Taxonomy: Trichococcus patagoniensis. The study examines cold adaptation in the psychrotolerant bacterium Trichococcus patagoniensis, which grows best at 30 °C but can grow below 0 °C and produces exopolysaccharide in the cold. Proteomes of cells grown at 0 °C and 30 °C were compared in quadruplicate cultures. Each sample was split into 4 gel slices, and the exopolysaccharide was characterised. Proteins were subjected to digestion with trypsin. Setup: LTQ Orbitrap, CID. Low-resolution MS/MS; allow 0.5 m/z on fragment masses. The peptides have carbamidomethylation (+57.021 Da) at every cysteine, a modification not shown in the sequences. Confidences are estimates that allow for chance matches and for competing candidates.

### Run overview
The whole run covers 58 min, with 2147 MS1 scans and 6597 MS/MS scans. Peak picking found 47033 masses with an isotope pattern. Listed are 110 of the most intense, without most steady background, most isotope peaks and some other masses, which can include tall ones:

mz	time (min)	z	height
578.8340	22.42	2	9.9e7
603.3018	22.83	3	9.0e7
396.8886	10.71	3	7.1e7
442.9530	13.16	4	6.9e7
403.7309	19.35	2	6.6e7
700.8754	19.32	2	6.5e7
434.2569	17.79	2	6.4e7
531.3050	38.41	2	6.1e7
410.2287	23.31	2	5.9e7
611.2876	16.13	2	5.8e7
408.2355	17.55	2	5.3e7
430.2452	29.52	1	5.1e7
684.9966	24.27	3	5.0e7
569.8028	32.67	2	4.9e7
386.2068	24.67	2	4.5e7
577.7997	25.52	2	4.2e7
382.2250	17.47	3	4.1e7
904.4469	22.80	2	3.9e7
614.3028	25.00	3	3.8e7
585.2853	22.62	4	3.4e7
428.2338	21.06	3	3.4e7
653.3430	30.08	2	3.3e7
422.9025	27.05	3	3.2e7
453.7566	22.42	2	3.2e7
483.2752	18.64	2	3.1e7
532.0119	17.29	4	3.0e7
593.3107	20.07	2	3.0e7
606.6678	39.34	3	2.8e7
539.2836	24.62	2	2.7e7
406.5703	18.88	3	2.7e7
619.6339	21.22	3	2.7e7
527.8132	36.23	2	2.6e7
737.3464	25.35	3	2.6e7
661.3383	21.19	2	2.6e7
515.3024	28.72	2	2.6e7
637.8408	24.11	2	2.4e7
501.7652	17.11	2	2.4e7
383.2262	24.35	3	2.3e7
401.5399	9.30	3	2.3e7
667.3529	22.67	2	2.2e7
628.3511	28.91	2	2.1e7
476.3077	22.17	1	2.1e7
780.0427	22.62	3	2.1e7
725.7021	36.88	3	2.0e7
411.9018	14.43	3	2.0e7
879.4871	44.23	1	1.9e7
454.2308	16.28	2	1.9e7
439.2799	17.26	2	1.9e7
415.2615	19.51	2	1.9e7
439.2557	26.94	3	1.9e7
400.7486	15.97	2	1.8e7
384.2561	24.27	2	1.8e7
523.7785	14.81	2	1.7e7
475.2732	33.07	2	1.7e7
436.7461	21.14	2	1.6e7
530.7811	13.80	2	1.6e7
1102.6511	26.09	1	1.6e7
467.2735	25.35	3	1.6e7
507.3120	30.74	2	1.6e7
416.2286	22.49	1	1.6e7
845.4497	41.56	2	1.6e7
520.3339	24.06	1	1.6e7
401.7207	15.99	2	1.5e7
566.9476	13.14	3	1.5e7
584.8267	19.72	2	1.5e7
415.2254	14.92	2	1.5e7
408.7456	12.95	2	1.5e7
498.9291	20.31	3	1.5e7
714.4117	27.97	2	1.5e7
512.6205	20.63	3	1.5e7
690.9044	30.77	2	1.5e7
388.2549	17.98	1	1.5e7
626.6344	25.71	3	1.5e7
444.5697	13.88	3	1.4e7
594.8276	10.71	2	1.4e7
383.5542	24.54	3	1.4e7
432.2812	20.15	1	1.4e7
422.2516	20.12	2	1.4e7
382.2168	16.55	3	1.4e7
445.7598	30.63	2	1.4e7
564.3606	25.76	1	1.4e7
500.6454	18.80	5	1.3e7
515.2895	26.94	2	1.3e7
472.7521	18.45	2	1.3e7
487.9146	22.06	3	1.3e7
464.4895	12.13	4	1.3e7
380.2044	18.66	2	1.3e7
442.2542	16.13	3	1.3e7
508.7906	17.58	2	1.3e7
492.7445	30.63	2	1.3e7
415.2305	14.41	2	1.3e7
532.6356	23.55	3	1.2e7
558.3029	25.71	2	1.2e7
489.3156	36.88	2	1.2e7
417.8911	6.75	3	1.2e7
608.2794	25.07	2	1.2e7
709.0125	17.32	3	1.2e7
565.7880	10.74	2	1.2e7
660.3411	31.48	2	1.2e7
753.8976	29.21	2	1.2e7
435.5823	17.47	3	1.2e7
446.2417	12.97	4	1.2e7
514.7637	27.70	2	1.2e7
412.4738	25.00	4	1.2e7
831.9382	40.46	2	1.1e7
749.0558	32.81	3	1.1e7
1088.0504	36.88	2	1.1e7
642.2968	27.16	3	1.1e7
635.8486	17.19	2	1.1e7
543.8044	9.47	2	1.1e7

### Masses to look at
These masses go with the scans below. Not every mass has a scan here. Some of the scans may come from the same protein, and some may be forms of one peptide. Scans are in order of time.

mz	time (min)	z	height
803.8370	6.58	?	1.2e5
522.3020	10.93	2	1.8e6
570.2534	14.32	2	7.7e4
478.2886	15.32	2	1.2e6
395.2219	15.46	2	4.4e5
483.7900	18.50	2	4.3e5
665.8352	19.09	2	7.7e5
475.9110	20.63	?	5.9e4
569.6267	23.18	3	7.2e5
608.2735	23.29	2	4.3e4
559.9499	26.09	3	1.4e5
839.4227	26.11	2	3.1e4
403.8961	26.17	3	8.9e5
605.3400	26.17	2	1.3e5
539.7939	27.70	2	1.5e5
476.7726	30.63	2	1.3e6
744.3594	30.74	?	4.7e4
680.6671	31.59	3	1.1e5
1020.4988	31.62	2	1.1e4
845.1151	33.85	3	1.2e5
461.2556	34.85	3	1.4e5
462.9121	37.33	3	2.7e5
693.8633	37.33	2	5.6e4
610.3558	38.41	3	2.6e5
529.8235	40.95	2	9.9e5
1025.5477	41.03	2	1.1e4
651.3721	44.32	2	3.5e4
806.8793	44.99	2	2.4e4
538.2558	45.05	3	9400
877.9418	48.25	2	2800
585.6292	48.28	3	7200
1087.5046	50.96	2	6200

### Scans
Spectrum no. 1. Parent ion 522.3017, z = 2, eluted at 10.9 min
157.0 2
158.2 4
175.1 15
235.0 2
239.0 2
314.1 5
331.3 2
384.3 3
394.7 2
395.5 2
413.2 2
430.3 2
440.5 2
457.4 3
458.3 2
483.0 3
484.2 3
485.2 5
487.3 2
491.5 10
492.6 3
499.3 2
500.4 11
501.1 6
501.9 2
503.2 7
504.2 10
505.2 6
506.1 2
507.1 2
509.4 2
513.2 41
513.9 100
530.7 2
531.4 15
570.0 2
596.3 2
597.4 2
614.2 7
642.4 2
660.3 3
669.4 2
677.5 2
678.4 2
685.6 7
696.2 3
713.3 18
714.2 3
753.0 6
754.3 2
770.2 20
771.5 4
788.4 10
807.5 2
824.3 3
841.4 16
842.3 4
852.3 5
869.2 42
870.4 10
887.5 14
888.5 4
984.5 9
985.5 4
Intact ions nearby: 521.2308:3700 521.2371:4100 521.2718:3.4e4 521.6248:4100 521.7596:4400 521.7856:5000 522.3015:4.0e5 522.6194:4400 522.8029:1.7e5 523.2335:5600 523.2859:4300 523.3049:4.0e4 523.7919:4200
Likeliest peptide: RVQETVGVR
How sure: 99%
Interpreted peaks:
175.1,y1
430.3,y4
531.4,y5
660.3,y6
788.4,y7
887.5,y8
384.3,b3
614.2,b5
713.3,b6
770.2,b7
869.2,b8
314.1,y3-NH3
239.0,b2-NH3
596.3,b5-H2O
852.3,b8-NH3
485.2,a4
841.4,a8
714.2,b6 iso1
888.5,y8 iso1

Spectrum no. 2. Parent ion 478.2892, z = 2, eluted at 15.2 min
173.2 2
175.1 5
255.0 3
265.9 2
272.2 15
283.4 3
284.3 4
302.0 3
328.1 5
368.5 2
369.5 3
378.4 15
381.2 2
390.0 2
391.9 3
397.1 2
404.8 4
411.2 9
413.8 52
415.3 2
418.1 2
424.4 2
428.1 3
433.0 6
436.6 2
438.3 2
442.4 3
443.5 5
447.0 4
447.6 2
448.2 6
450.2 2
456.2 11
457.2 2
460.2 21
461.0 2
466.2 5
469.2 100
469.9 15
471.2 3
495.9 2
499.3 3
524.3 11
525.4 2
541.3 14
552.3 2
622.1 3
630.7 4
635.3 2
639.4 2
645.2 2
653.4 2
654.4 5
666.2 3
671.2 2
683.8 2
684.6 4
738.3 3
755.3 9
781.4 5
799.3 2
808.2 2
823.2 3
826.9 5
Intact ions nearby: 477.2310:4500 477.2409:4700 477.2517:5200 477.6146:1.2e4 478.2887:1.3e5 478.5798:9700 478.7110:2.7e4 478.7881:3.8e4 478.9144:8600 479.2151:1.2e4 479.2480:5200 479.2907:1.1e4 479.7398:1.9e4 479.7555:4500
Likeliest peptide: EATLIRPR
How sure: 99%
Interpreted peaks:
175.1,y1
272.2,y2
541.3,y4
654.4,y5
755.3,y6
378.4,y6^2
413.8,y7^2
302.0,b3
684.6,b6
781.4,b7
411.2,y3-NH3
524.3,y4-NH3
469.2,prec-H2O^2
525.4,y4-NH3 iso1

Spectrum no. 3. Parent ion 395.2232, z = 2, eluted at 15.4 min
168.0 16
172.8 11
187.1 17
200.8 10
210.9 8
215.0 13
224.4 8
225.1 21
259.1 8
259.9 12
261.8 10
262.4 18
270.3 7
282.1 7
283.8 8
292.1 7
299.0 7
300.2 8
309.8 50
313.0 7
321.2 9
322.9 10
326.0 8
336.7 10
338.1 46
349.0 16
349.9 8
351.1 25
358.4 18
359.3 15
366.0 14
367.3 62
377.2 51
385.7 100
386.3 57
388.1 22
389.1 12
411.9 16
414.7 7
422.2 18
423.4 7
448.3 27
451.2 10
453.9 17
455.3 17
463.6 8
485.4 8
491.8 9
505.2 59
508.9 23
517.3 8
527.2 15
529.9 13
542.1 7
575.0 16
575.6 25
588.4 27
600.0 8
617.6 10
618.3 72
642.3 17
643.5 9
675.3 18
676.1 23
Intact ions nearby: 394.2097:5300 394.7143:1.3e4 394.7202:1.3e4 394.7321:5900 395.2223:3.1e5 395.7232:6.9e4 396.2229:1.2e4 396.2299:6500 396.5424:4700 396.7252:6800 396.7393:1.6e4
Likeliest peptide: no confident match

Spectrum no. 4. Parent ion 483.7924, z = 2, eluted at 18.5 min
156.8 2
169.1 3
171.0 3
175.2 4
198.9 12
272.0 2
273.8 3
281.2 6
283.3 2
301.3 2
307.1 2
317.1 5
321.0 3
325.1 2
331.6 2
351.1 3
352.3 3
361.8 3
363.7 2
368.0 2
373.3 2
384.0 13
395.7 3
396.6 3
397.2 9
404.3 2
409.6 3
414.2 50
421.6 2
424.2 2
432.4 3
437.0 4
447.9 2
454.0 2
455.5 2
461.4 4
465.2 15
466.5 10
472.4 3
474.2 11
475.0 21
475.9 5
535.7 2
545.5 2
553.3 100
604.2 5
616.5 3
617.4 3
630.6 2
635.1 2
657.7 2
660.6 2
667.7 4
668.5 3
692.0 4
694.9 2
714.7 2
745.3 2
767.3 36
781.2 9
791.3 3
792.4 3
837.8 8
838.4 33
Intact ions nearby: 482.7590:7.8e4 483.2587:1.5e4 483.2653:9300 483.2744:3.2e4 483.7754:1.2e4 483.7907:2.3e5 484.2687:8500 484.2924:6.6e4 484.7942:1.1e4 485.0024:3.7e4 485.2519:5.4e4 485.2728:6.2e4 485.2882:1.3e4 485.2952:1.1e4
Likeliest peptide: KGLDPIAPR
How sure: 99%
Interpreted peaks:
175.2,y1
272.0,y2
553.3,y5
838.4,y8
414.2,b4
792.4,b8
169.1,b2-NH3
281.2,b3-H2O
475.0,prec-H2O^2

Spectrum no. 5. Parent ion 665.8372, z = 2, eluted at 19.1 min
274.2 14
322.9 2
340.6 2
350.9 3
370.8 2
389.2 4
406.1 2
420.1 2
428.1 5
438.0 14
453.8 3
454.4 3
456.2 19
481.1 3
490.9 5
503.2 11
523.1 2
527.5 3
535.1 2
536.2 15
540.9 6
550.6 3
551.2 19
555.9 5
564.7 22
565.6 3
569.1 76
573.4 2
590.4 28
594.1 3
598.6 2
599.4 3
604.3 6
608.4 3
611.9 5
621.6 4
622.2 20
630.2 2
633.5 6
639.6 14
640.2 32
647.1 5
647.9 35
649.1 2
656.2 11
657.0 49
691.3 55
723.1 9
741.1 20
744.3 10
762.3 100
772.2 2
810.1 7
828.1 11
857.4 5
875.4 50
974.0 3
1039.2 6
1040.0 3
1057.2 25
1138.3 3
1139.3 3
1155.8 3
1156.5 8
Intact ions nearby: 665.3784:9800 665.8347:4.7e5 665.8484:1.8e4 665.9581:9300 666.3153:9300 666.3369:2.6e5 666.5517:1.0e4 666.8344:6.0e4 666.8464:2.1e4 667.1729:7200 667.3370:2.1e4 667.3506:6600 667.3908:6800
Likeliest peptide: DSGPVLATSNDVR
How sure: 99%
Interpreted peaks:
274.2,y2
389.2,y3
503.2,y4
590.4,y5
691.3,y6
762.3,y7
875.4,y8
536.2,y10^2
564.7,y11^2
608.4,y12^2
456.2,b5
569.1,b6
640.2,b7
741.1,b8
1057.2,b11
1156.5,b12
744.3,y7-H2O
857.4,y8-H2O
551.2,b6-H2O
622.2,b7-H2O
428.1,a5
438.0,b5-H2O or y8^2
657.0,prec-H2O^2

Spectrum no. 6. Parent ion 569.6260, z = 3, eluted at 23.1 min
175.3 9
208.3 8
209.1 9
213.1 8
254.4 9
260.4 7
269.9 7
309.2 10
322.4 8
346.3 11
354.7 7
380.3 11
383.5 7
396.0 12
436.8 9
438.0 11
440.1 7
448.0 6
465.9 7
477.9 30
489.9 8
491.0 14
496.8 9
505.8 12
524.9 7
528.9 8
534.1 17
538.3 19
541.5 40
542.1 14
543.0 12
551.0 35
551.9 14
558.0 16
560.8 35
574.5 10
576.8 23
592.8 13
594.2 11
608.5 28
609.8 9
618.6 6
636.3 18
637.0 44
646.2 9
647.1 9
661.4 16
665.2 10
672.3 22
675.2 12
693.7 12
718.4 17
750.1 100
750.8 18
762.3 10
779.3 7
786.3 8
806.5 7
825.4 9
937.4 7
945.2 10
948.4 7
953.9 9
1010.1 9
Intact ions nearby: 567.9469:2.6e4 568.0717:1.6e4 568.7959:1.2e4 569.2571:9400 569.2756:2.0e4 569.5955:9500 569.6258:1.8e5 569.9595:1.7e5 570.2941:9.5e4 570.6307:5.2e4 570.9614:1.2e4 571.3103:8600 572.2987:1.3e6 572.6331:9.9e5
Likeliest peptide: HALIGPGIDASHAYER
How sure: 99%
Interpreted peaks:
175.3,y1
538.3,y4
269.9,y4^2
675.2,y5
762.3,y6
948.4,y8
354.7,y9^3
608.5,y11^2
637.0,y12^2
750.1,y14^2
209.1,b2
646.2,b7
380.3,b8^2
438.0,b9^2
465.9,y8-H2O^2
551.0,y10-H2O^2
693.7,y13^2 or b14-H2O^2

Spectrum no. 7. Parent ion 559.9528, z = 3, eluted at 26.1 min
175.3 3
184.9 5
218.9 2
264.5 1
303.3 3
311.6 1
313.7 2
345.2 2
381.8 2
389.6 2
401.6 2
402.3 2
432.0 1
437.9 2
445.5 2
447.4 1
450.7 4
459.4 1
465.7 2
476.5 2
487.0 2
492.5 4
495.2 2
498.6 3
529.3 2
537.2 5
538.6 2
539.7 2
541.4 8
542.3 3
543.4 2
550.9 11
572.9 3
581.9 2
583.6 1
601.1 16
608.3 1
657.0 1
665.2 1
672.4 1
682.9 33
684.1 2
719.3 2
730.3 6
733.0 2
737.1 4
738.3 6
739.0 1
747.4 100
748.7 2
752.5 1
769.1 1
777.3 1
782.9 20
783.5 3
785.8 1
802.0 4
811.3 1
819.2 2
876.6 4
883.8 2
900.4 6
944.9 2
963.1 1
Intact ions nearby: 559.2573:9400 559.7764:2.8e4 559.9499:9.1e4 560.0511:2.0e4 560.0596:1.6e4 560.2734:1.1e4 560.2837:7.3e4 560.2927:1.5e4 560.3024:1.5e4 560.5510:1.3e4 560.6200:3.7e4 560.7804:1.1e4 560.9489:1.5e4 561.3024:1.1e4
Likeliest peptide: LAEYGENVLEAGEKR
How sure: 99%
Interpreted peaks:
175.3,y1
303.3,y2
572.9,y10^2
601.1,y11^2
682.9,y12^2
747.4,y13^2
782.9,y14^2
876.6,b8
550.9,b10-H2O^2

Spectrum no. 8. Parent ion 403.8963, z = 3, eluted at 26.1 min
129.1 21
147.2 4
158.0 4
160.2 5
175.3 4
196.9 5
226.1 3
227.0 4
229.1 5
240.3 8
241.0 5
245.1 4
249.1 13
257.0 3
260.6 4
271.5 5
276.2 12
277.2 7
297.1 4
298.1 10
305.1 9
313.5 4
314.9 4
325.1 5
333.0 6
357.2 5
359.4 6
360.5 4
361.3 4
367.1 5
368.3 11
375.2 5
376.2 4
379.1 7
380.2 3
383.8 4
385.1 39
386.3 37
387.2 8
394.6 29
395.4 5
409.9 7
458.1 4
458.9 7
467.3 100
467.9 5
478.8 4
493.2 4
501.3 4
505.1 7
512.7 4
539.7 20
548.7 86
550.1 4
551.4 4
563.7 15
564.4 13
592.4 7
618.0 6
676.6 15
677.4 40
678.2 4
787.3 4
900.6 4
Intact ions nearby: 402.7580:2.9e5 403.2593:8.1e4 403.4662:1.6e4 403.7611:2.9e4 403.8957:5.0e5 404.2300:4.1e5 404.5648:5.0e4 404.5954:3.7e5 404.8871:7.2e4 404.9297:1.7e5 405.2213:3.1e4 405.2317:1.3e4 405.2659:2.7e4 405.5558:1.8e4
Likeliest peptide: IYDLLTSKEK
How sure: 99%
Interpreted peaks:
147.2,y1
276.2,y2
592.4,y5
409.9,y7^2
467.3,y8^2
548.7,y9^2
129.1,y1-H2O
394.6,b7-H2O^2
249.1,a2

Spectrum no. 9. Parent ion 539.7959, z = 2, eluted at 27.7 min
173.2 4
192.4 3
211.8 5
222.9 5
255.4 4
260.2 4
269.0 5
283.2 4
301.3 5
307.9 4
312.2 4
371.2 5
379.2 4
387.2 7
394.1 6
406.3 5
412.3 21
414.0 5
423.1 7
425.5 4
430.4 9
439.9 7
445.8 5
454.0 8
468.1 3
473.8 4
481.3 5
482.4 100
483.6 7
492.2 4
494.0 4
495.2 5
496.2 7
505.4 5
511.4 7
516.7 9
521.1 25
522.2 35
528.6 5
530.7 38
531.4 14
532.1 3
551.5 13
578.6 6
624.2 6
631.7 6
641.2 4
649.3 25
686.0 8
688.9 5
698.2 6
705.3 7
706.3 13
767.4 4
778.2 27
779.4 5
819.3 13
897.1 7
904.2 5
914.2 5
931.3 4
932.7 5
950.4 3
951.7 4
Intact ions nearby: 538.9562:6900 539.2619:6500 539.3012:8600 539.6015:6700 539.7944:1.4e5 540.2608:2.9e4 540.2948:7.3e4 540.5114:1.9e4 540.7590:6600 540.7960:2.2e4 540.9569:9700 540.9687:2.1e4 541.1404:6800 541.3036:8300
Likeliest peptide: DGKEFEILK
How sure: 95%
Interpreted peaks:
260.2,y2
649.3,y5
778.2,y6
482.4,y8^2
430.4,b4
706.3,b6
819.3,b7
283.2,b3-H2O
412.3,b4-H2O
530.7,prec-H2O^2

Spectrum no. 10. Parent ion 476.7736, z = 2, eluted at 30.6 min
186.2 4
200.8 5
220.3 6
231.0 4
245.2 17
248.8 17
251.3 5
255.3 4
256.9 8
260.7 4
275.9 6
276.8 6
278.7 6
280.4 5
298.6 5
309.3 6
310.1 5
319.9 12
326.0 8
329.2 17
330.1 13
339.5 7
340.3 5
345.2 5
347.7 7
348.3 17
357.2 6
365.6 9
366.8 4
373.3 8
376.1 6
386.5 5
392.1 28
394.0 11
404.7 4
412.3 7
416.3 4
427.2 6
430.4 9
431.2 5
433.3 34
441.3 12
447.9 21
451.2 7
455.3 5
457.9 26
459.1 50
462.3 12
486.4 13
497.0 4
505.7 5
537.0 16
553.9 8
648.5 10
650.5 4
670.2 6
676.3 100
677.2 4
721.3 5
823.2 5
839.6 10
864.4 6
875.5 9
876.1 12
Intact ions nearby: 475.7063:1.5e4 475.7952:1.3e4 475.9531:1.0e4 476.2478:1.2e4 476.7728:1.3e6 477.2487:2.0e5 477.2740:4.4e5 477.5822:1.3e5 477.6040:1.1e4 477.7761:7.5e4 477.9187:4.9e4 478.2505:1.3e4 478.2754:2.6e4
Likeliest peptide: IYDLLTSK
How sure: 85%
Interpreted peaks:
676.3,y6
839.6,y7
392.1,b3
677.2,y6 iso1

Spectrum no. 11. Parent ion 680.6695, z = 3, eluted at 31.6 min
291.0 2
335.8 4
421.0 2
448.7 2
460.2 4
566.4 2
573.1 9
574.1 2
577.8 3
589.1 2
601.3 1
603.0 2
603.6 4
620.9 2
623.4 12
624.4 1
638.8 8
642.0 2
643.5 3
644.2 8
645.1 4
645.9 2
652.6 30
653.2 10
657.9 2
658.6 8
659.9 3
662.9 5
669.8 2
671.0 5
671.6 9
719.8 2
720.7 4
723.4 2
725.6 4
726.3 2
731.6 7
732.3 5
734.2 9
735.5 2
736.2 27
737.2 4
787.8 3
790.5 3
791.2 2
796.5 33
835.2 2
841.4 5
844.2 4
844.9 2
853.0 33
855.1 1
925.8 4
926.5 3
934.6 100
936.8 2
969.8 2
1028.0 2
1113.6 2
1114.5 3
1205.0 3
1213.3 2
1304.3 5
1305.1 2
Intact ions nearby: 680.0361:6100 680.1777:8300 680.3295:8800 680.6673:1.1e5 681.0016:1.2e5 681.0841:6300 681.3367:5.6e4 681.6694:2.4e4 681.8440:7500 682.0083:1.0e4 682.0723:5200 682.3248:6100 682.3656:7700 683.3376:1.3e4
Likeliest peptide: TAYIEFNHDNVYLQNAK
How sure: 99%
Interpreted peaks:
460.2,y4
573.1,y5
736.2,y6
731.6,y12^2
796.5,y13^2
853.0,y14^2
934.6,y15^2
623.4,y15^3
335.8,b3
1304.3,b11
652.6,b11^2
734.2,b12^2
644.2,b11-NH3^2 or b11-H2O^2
574.1,y5 iso1
737.2,y6 iso1
1305.1,b11 iso1

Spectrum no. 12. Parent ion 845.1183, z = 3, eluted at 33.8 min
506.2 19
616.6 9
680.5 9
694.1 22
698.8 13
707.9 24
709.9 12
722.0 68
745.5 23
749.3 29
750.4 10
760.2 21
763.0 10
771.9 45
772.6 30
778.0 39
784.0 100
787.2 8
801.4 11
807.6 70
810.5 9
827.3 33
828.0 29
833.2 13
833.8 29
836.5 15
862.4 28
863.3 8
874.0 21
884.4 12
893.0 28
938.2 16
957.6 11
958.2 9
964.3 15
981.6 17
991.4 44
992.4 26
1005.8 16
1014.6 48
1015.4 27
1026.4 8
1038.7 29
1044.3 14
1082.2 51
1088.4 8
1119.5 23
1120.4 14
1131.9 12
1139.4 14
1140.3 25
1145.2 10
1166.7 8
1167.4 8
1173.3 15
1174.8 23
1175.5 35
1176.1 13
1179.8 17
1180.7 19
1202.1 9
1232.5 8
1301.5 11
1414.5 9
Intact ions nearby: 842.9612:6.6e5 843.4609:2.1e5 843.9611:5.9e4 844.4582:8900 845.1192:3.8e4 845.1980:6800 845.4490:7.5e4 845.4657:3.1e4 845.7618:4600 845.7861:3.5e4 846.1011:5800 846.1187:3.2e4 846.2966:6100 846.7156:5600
Likeliest peptide: unidentified

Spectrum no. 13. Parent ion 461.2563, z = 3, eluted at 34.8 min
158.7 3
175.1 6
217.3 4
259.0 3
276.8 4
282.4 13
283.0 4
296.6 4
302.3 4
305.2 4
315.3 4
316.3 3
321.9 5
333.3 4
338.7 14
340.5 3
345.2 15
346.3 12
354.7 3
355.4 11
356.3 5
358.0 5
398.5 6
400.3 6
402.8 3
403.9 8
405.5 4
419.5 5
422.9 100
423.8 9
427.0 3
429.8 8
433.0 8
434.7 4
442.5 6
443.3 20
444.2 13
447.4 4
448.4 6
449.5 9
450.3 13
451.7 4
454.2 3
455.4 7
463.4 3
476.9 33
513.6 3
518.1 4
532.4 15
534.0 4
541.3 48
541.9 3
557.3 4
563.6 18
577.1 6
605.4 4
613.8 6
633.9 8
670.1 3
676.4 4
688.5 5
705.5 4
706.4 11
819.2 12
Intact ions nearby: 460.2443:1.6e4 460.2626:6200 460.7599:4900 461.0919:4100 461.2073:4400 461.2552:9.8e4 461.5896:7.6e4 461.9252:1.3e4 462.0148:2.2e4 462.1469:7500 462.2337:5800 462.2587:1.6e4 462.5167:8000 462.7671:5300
Compared with scan 9, this peptide measures about 303.17 Da heavier. Shared peaks include scan 9's b6 and b7. Shifted by that mass, divided by the ion's charge: that scan's y2 to 563.6 (y4 here), y8^2 to 633.9 (y10^2 here).
Likeliest peptide: DGKEFEILKFR
How sure: 99%
Interpreted peaks:
175.1,y1
450.3,y3
563.6,y4
282.4,y4^2
676.4,y5
338.7,y5^2
476.9,y7^2
541.3,y8^2
605.4,y9^2
633.9,y10^2
422.9,y10^3
706.4,b6
819.2,b7
532.4,y8-H2O^2

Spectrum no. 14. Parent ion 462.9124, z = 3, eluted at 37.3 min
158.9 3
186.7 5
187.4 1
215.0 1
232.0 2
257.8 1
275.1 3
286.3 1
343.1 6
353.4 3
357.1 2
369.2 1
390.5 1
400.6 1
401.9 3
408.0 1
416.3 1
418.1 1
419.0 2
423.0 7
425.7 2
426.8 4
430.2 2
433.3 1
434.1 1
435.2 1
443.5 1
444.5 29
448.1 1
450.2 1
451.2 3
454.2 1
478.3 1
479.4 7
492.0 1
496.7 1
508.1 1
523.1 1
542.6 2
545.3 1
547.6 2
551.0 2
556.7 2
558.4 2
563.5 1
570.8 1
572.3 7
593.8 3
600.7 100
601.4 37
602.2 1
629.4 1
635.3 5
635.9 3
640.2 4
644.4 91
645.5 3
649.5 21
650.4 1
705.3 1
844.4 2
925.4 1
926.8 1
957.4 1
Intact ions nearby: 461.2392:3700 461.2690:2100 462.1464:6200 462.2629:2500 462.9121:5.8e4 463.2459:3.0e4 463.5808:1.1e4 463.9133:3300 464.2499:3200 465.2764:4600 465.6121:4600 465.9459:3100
Likeliest peptide: VSGWLGHVFEQK
How sure: 99%
Interpreted peaks:
275.1,y2
551.0,y4
479.4,y8^2
572.3,y9^2
600.7,y10^2
644.4,y11^2
419.0,b8^2
556.7,b10^2
635.3,y11-H2O^2

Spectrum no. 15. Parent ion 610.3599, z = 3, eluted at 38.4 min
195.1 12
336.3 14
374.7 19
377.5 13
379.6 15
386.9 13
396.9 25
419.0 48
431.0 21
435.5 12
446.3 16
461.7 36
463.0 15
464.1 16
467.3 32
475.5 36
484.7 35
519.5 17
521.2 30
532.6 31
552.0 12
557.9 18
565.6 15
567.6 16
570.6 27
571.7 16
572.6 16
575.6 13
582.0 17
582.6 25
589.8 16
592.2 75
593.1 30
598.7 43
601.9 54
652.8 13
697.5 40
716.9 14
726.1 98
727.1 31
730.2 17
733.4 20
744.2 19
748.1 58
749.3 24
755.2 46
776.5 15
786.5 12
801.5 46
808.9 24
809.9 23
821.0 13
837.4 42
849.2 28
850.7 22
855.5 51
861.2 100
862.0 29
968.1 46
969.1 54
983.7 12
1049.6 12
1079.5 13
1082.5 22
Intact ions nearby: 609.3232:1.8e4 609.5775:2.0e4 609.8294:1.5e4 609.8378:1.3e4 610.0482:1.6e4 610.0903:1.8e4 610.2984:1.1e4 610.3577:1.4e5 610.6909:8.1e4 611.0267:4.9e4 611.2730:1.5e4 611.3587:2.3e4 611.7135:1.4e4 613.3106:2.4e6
Likeliest peptide: NIDRVVGTIIGSEISKK
How sure: 99%
Interpreted peaks:
475.5,y4
744.2,y14^2
801.5,y15^2
697.5,b6
855.5,b8
484.7,b9^2

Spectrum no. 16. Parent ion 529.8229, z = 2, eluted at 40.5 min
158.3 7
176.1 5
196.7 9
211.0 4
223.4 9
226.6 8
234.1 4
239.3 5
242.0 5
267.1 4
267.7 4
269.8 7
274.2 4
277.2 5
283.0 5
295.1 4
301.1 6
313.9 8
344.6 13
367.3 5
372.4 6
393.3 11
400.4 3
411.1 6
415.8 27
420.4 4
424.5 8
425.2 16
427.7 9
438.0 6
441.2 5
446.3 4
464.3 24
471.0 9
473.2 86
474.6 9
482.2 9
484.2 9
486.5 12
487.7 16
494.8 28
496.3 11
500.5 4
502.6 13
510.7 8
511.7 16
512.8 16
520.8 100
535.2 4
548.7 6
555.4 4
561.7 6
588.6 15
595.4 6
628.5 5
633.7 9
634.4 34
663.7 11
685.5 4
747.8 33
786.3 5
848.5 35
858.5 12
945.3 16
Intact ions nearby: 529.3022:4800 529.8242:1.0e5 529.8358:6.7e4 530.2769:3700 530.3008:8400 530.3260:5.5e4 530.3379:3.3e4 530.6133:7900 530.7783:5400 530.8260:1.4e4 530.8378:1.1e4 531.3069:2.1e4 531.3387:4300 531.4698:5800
Likeliest peptide: IPTIVAAFAR
How sure: 99%
Interpreted peaks:
393.3,y3
464.3,y4
634.4,y6
848.5,y8
473.2,y9^2
595.4,b6
446.3,y4-H2O
415.8,y8-H2O^2
425.2,b4 or y8^2
520.8,prec-H2O^2

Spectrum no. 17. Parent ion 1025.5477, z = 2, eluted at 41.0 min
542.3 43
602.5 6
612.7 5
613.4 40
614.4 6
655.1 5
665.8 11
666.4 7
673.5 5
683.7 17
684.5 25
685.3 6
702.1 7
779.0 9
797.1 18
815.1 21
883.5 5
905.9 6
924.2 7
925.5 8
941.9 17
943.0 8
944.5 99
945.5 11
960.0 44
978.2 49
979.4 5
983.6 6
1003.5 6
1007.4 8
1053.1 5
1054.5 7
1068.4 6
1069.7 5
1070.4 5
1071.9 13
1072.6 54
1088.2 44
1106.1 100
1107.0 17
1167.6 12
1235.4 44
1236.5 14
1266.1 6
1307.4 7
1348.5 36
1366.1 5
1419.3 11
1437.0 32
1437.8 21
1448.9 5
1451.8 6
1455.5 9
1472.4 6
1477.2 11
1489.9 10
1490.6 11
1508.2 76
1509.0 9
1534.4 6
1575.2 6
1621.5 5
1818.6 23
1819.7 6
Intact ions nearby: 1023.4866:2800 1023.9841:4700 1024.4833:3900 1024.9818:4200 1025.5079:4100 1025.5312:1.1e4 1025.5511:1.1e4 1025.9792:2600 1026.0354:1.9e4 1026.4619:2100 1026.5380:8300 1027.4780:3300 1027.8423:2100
Likeliest peptide: TVDLSSVLYQPYAAPNVGR
How sure: 90%
Interpreted peaks:
542.3,y5
613.4,y6
684.5,y7
944.5,y9
1072.6,y10
1235.4,y11
1348.5,y12
925.5,y17^2
815.1,b8
666.4,y7-H2O
1054.5,y10-H2O
685.3,b7-NH3
1490.6,b14-H2O
614.4,y6 iso1
945.5,y9 iso1
1236.5,y11 iso1

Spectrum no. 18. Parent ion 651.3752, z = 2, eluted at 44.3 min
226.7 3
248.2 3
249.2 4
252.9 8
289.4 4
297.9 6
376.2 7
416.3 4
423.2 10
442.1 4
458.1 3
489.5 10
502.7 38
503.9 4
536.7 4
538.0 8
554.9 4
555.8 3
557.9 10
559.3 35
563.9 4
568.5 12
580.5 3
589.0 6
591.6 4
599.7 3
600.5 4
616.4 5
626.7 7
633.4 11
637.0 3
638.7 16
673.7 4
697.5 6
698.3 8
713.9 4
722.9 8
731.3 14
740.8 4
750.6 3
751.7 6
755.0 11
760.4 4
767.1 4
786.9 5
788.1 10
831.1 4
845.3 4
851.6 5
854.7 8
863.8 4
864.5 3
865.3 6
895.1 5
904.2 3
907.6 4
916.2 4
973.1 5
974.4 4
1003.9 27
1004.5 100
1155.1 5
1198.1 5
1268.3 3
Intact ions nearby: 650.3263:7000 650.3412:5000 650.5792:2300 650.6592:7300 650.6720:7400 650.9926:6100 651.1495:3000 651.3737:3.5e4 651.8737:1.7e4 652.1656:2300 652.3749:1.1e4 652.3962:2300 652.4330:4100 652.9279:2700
Likeliest peptide: LAIPEEELLFK
How sure: 90%
Interpreted peaks:
907.6,y7
1004.5,y8
502.7,y8^2
559.3,y9^2
760.4,y6-H2O

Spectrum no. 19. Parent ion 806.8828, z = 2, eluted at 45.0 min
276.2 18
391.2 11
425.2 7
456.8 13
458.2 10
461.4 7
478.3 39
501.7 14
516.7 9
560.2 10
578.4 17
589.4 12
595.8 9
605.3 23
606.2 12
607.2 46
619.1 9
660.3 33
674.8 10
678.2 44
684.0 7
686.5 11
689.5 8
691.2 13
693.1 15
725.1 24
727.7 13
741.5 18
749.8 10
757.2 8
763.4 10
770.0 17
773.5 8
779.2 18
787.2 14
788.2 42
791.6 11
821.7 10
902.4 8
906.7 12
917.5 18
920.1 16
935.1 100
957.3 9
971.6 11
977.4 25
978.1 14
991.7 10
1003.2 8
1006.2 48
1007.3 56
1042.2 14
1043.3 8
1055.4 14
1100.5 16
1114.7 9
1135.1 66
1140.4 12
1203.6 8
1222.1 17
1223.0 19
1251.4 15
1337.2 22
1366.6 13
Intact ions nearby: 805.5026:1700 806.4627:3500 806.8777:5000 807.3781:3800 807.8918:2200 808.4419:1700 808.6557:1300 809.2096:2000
Likeliest peptide: VFDMLSEIAESDTR
How sure: 99%
Interpreted peaks:
276.2,y2
391.2,y3
478.3,y4
607.2,y5
678.2,y6
920.1,y8
1007.3,y9
1251.4,y11
1366.6,y12
684.0,y12^2
757.2,y13^2
693.1,b6
935.1,b8
1006.2,b9
1135.1,b10
902.4,y8-H2O

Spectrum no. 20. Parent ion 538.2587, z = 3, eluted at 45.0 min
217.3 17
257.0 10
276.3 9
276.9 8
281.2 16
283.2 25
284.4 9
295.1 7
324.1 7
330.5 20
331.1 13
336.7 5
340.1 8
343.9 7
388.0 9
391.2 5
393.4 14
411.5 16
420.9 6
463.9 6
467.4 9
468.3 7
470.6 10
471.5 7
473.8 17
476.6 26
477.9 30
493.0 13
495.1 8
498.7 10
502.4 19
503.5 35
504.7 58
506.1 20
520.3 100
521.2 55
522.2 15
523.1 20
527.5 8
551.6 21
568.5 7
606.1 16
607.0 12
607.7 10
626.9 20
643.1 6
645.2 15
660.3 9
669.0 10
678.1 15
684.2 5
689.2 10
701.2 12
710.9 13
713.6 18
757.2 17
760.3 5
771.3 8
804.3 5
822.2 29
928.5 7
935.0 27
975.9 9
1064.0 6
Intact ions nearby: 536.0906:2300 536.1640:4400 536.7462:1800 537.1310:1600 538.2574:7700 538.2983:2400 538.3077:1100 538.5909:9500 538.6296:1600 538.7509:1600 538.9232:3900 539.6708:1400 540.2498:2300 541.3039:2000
Same neutral mass as scan 19, in a different charge state and at about the same time. Shared peaks include that scan's y4, y6 and y13^2.
Likeliest peptide: VFDMLSEIAESDTR
How sure: 99%
Interpreted peaks:
477.9,y4
678.1,y6
757.2,y13^2
493.0,b4
606.1,b5
822.2,b7
411.5,b7^2
503.5,b9^2
669.0,b12^2
343.9,b3-H2O
804.3,b7-H2O
660.3,b12-H2O^2

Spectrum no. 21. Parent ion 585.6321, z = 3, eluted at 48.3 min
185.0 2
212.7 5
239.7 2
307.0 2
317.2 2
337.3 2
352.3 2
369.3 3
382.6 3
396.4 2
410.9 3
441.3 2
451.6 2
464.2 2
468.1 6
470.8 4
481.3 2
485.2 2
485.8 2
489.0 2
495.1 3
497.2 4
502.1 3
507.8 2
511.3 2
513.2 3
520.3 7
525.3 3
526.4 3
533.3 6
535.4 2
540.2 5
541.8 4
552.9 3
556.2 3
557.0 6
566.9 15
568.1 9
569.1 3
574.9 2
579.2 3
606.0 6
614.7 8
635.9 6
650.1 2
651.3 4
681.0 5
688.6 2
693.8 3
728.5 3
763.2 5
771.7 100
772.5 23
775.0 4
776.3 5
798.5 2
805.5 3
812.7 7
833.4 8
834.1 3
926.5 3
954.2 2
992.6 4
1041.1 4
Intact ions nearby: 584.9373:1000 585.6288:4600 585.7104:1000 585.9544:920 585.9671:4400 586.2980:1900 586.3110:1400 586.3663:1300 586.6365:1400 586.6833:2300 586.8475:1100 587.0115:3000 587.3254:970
Likeliest peptide: LVSDALDLLENMEHR
How sure: 95%
Interpreted peaks:
441.3,y3
728.5,y12^2
771.7,y13^2

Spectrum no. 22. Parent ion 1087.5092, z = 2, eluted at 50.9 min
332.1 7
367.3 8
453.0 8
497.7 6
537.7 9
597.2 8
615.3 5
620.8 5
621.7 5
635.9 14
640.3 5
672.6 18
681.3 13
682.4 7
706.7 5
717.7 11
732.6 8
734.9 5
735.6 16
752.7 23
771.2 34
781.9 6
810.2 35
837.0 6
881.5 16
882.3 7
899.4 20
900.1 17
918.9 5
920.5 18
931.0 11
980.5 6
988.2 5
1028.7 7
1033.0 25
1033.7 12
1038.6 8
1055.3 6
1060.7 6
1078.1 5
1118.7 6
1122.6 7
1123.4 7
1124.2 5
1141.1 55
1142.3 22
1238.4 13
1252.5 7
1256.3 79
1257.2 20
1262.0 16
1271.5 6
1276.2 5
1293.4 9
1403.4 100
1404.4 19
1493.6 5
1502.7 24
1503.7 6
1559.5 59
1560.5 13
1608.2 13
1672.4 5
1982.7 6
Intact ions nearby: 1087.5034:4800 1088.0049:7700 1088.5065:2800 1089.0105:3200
Likeliest peptide: TTVSLLGVFDPYAEDM[Oxidation]DER
How sure: 99%
Interpreted peaks:
681.3,y5
810.2,y6
881.5,y7
1141.1,y9
1256.3,y10
1403.4,y11
1502.7,y12
1559.5,y13
837.0,y14^2
615.3,b6
672.6,b7
771.2,b8
1033.7,b10
1293.4,b12
1493.6,b14
1123.4,y9-H2O
1238.4,y10-H2O
597.2,b6-H2O
682.4,y5 iso1
1124.2,y9-H2O iso1
1142.3,y9 iso1
1257.2,y10 iso1
1404.4,y11 iso1
1503.7,y12 iso1
1560.5,y13 iso1

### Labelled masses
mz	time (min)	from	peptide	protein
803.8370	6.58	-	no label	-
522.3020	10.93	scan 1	RVQETVGVR	purA
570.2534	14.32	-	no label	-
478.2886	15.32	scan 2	EATLIRPR	Citrate synthase (A0A2T5IRC6)
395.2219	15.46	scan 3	no label	-
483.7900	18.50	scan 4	KGLDPIAPR	Citrate synthase (A0A2T5IRC6)
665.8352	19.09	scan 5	DSGPVLATSNDVR	Exopolysaccharide biosynthesis polyprenyl glycosylphosphotransferase (A0A2T5IMJ7)
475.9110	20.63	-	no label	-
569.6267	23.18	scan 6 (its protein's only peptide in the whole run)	HALIGPGIDASHAYER	Putative aminopeptidase FrvX (A0A2T5IQZ8) (rests on one peptide)
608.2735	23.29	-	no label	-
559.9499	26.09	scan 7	LAEYGENVLEAGEKR	P-type Ca(2+) transporter (A0A2T5IMW7)
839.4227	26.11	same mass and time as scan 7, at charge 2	LAEYGENVLEAGEKR	P-type Ca(2+) transporter (A0A2T5IMW7)
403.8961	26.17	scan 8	IYDLLTSKEK	Exopolysaccharide biosynthesis polyprenyl glycosylphosphotransferase (A0A2T5IMJ7)
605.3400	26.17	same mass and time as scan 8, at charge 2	IYDLLTSKEK	Exopolysaccharide biosynthesis polyprenyl glycosylphosphotransferase (A0A2T5IMJ7)
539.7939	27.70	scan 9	DGKEFEILK	Exopolysaccharide biosynthesis polyprenyl glycosylphosphotransferase (A0A2T5IMJ7)
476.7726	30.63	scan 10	IYDLLTSK	Exopolysaccharide biosynthesis polyprenyl glycosylphosphotransferase (A0A2T5IMJ7)
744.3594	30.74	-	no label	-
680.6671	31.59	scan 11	TAYIEFNHDNVYLQNAK	Peptide/nickel transport system substrate-binding protein/oligopeptide transport system substrate-binding protein (A0A2T5IKX0)
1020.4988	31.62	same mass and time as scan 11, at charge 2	TAYIEFNHDNVYLQNAK	Peptide/nickel transport system substrate-binding protein/oligopeptide transport system substrate-binding protein (A0A2T5IKX0)
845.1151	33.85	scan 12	no label	-
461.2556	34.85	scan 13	DGKEFEILKFR	Exopolysaccharide biosynthesis polyprenyl glycosylphosphotransferase (A0A2T5IMJ7)
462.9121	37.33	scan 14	VSGWLGHVFEQK	Citrate synthase (A0A2T5IRC6)
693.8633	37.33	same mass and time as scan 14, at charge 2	VSGWLGHVFEQK	Citrate synthase (A0A2T5IRC6)
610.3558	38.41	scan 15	NIDRVVGTIIGSEISKK	Glutamate synthase (NADH) large subunit (A0A2T5IMV9)
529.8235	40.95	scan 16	IPTIVAAFAR	Citrate synthase (A0A2T5IRC6)
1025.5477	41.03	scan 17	TVDLSSVLYQPYAAPNVGR	Glutamate synthase (NADH) large subunit (A0A2T5IMV9)
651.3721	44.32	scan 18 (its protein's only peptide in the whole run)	LAIPEEELLFK	6-phospho-beta-glucosidase (A0A2T5ID90) (rests on one peptide)
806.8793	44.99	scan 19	VFDMLSEIAESDTR	Citrate synthase (A0A2T5IRC6)
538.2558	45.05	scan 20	VFDMLSEIAESDTR	Citrate synthase (A0A2T5IRC6)
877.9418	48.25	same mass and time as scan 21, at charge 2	LVSDALDLLENMEHR	Glutamate synthase (NADH) large subunit (A0A2T5IMV9)
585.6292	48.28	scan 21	LVSDALDLLENMEHR	Glutamate synthase (NADH) large subunit (A0A2T5IMV9)
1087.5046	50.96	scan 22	TTVSLLGVFDPYAEDM[Oxidation]DER	Citrate synthase (A0A2T5IRC6)

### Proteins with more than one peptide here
- Scans 2, 4, 14, 16, 19, 20 and 22: 6 peptides of Citrate synthase (C8U37_101224, A0A2T5IRC6). These scans cover residues 97-115, 128-137, 140-148, 226-239, 337-348 and 350-357 of its 382 residues.
- Scans 5, 8, 9, 10 and 13: 5 peptides of Exopolysaccharide biosynthesis polyprenyl glycosylphosphotransferase (C8U37_106172, A0A2T5IMJ7). These scans cover residues 203-212, 298-308 and 317-329 of its 464 residues.
- Scans 15, 17 and 21: 3 peptides of Glutamate synthase (NADH) large subunit (C8U37_10539, A0A2T5IMV9). These scans cover residues 38-52, 1209-1227 and 1268-1284 of its 1525 residues.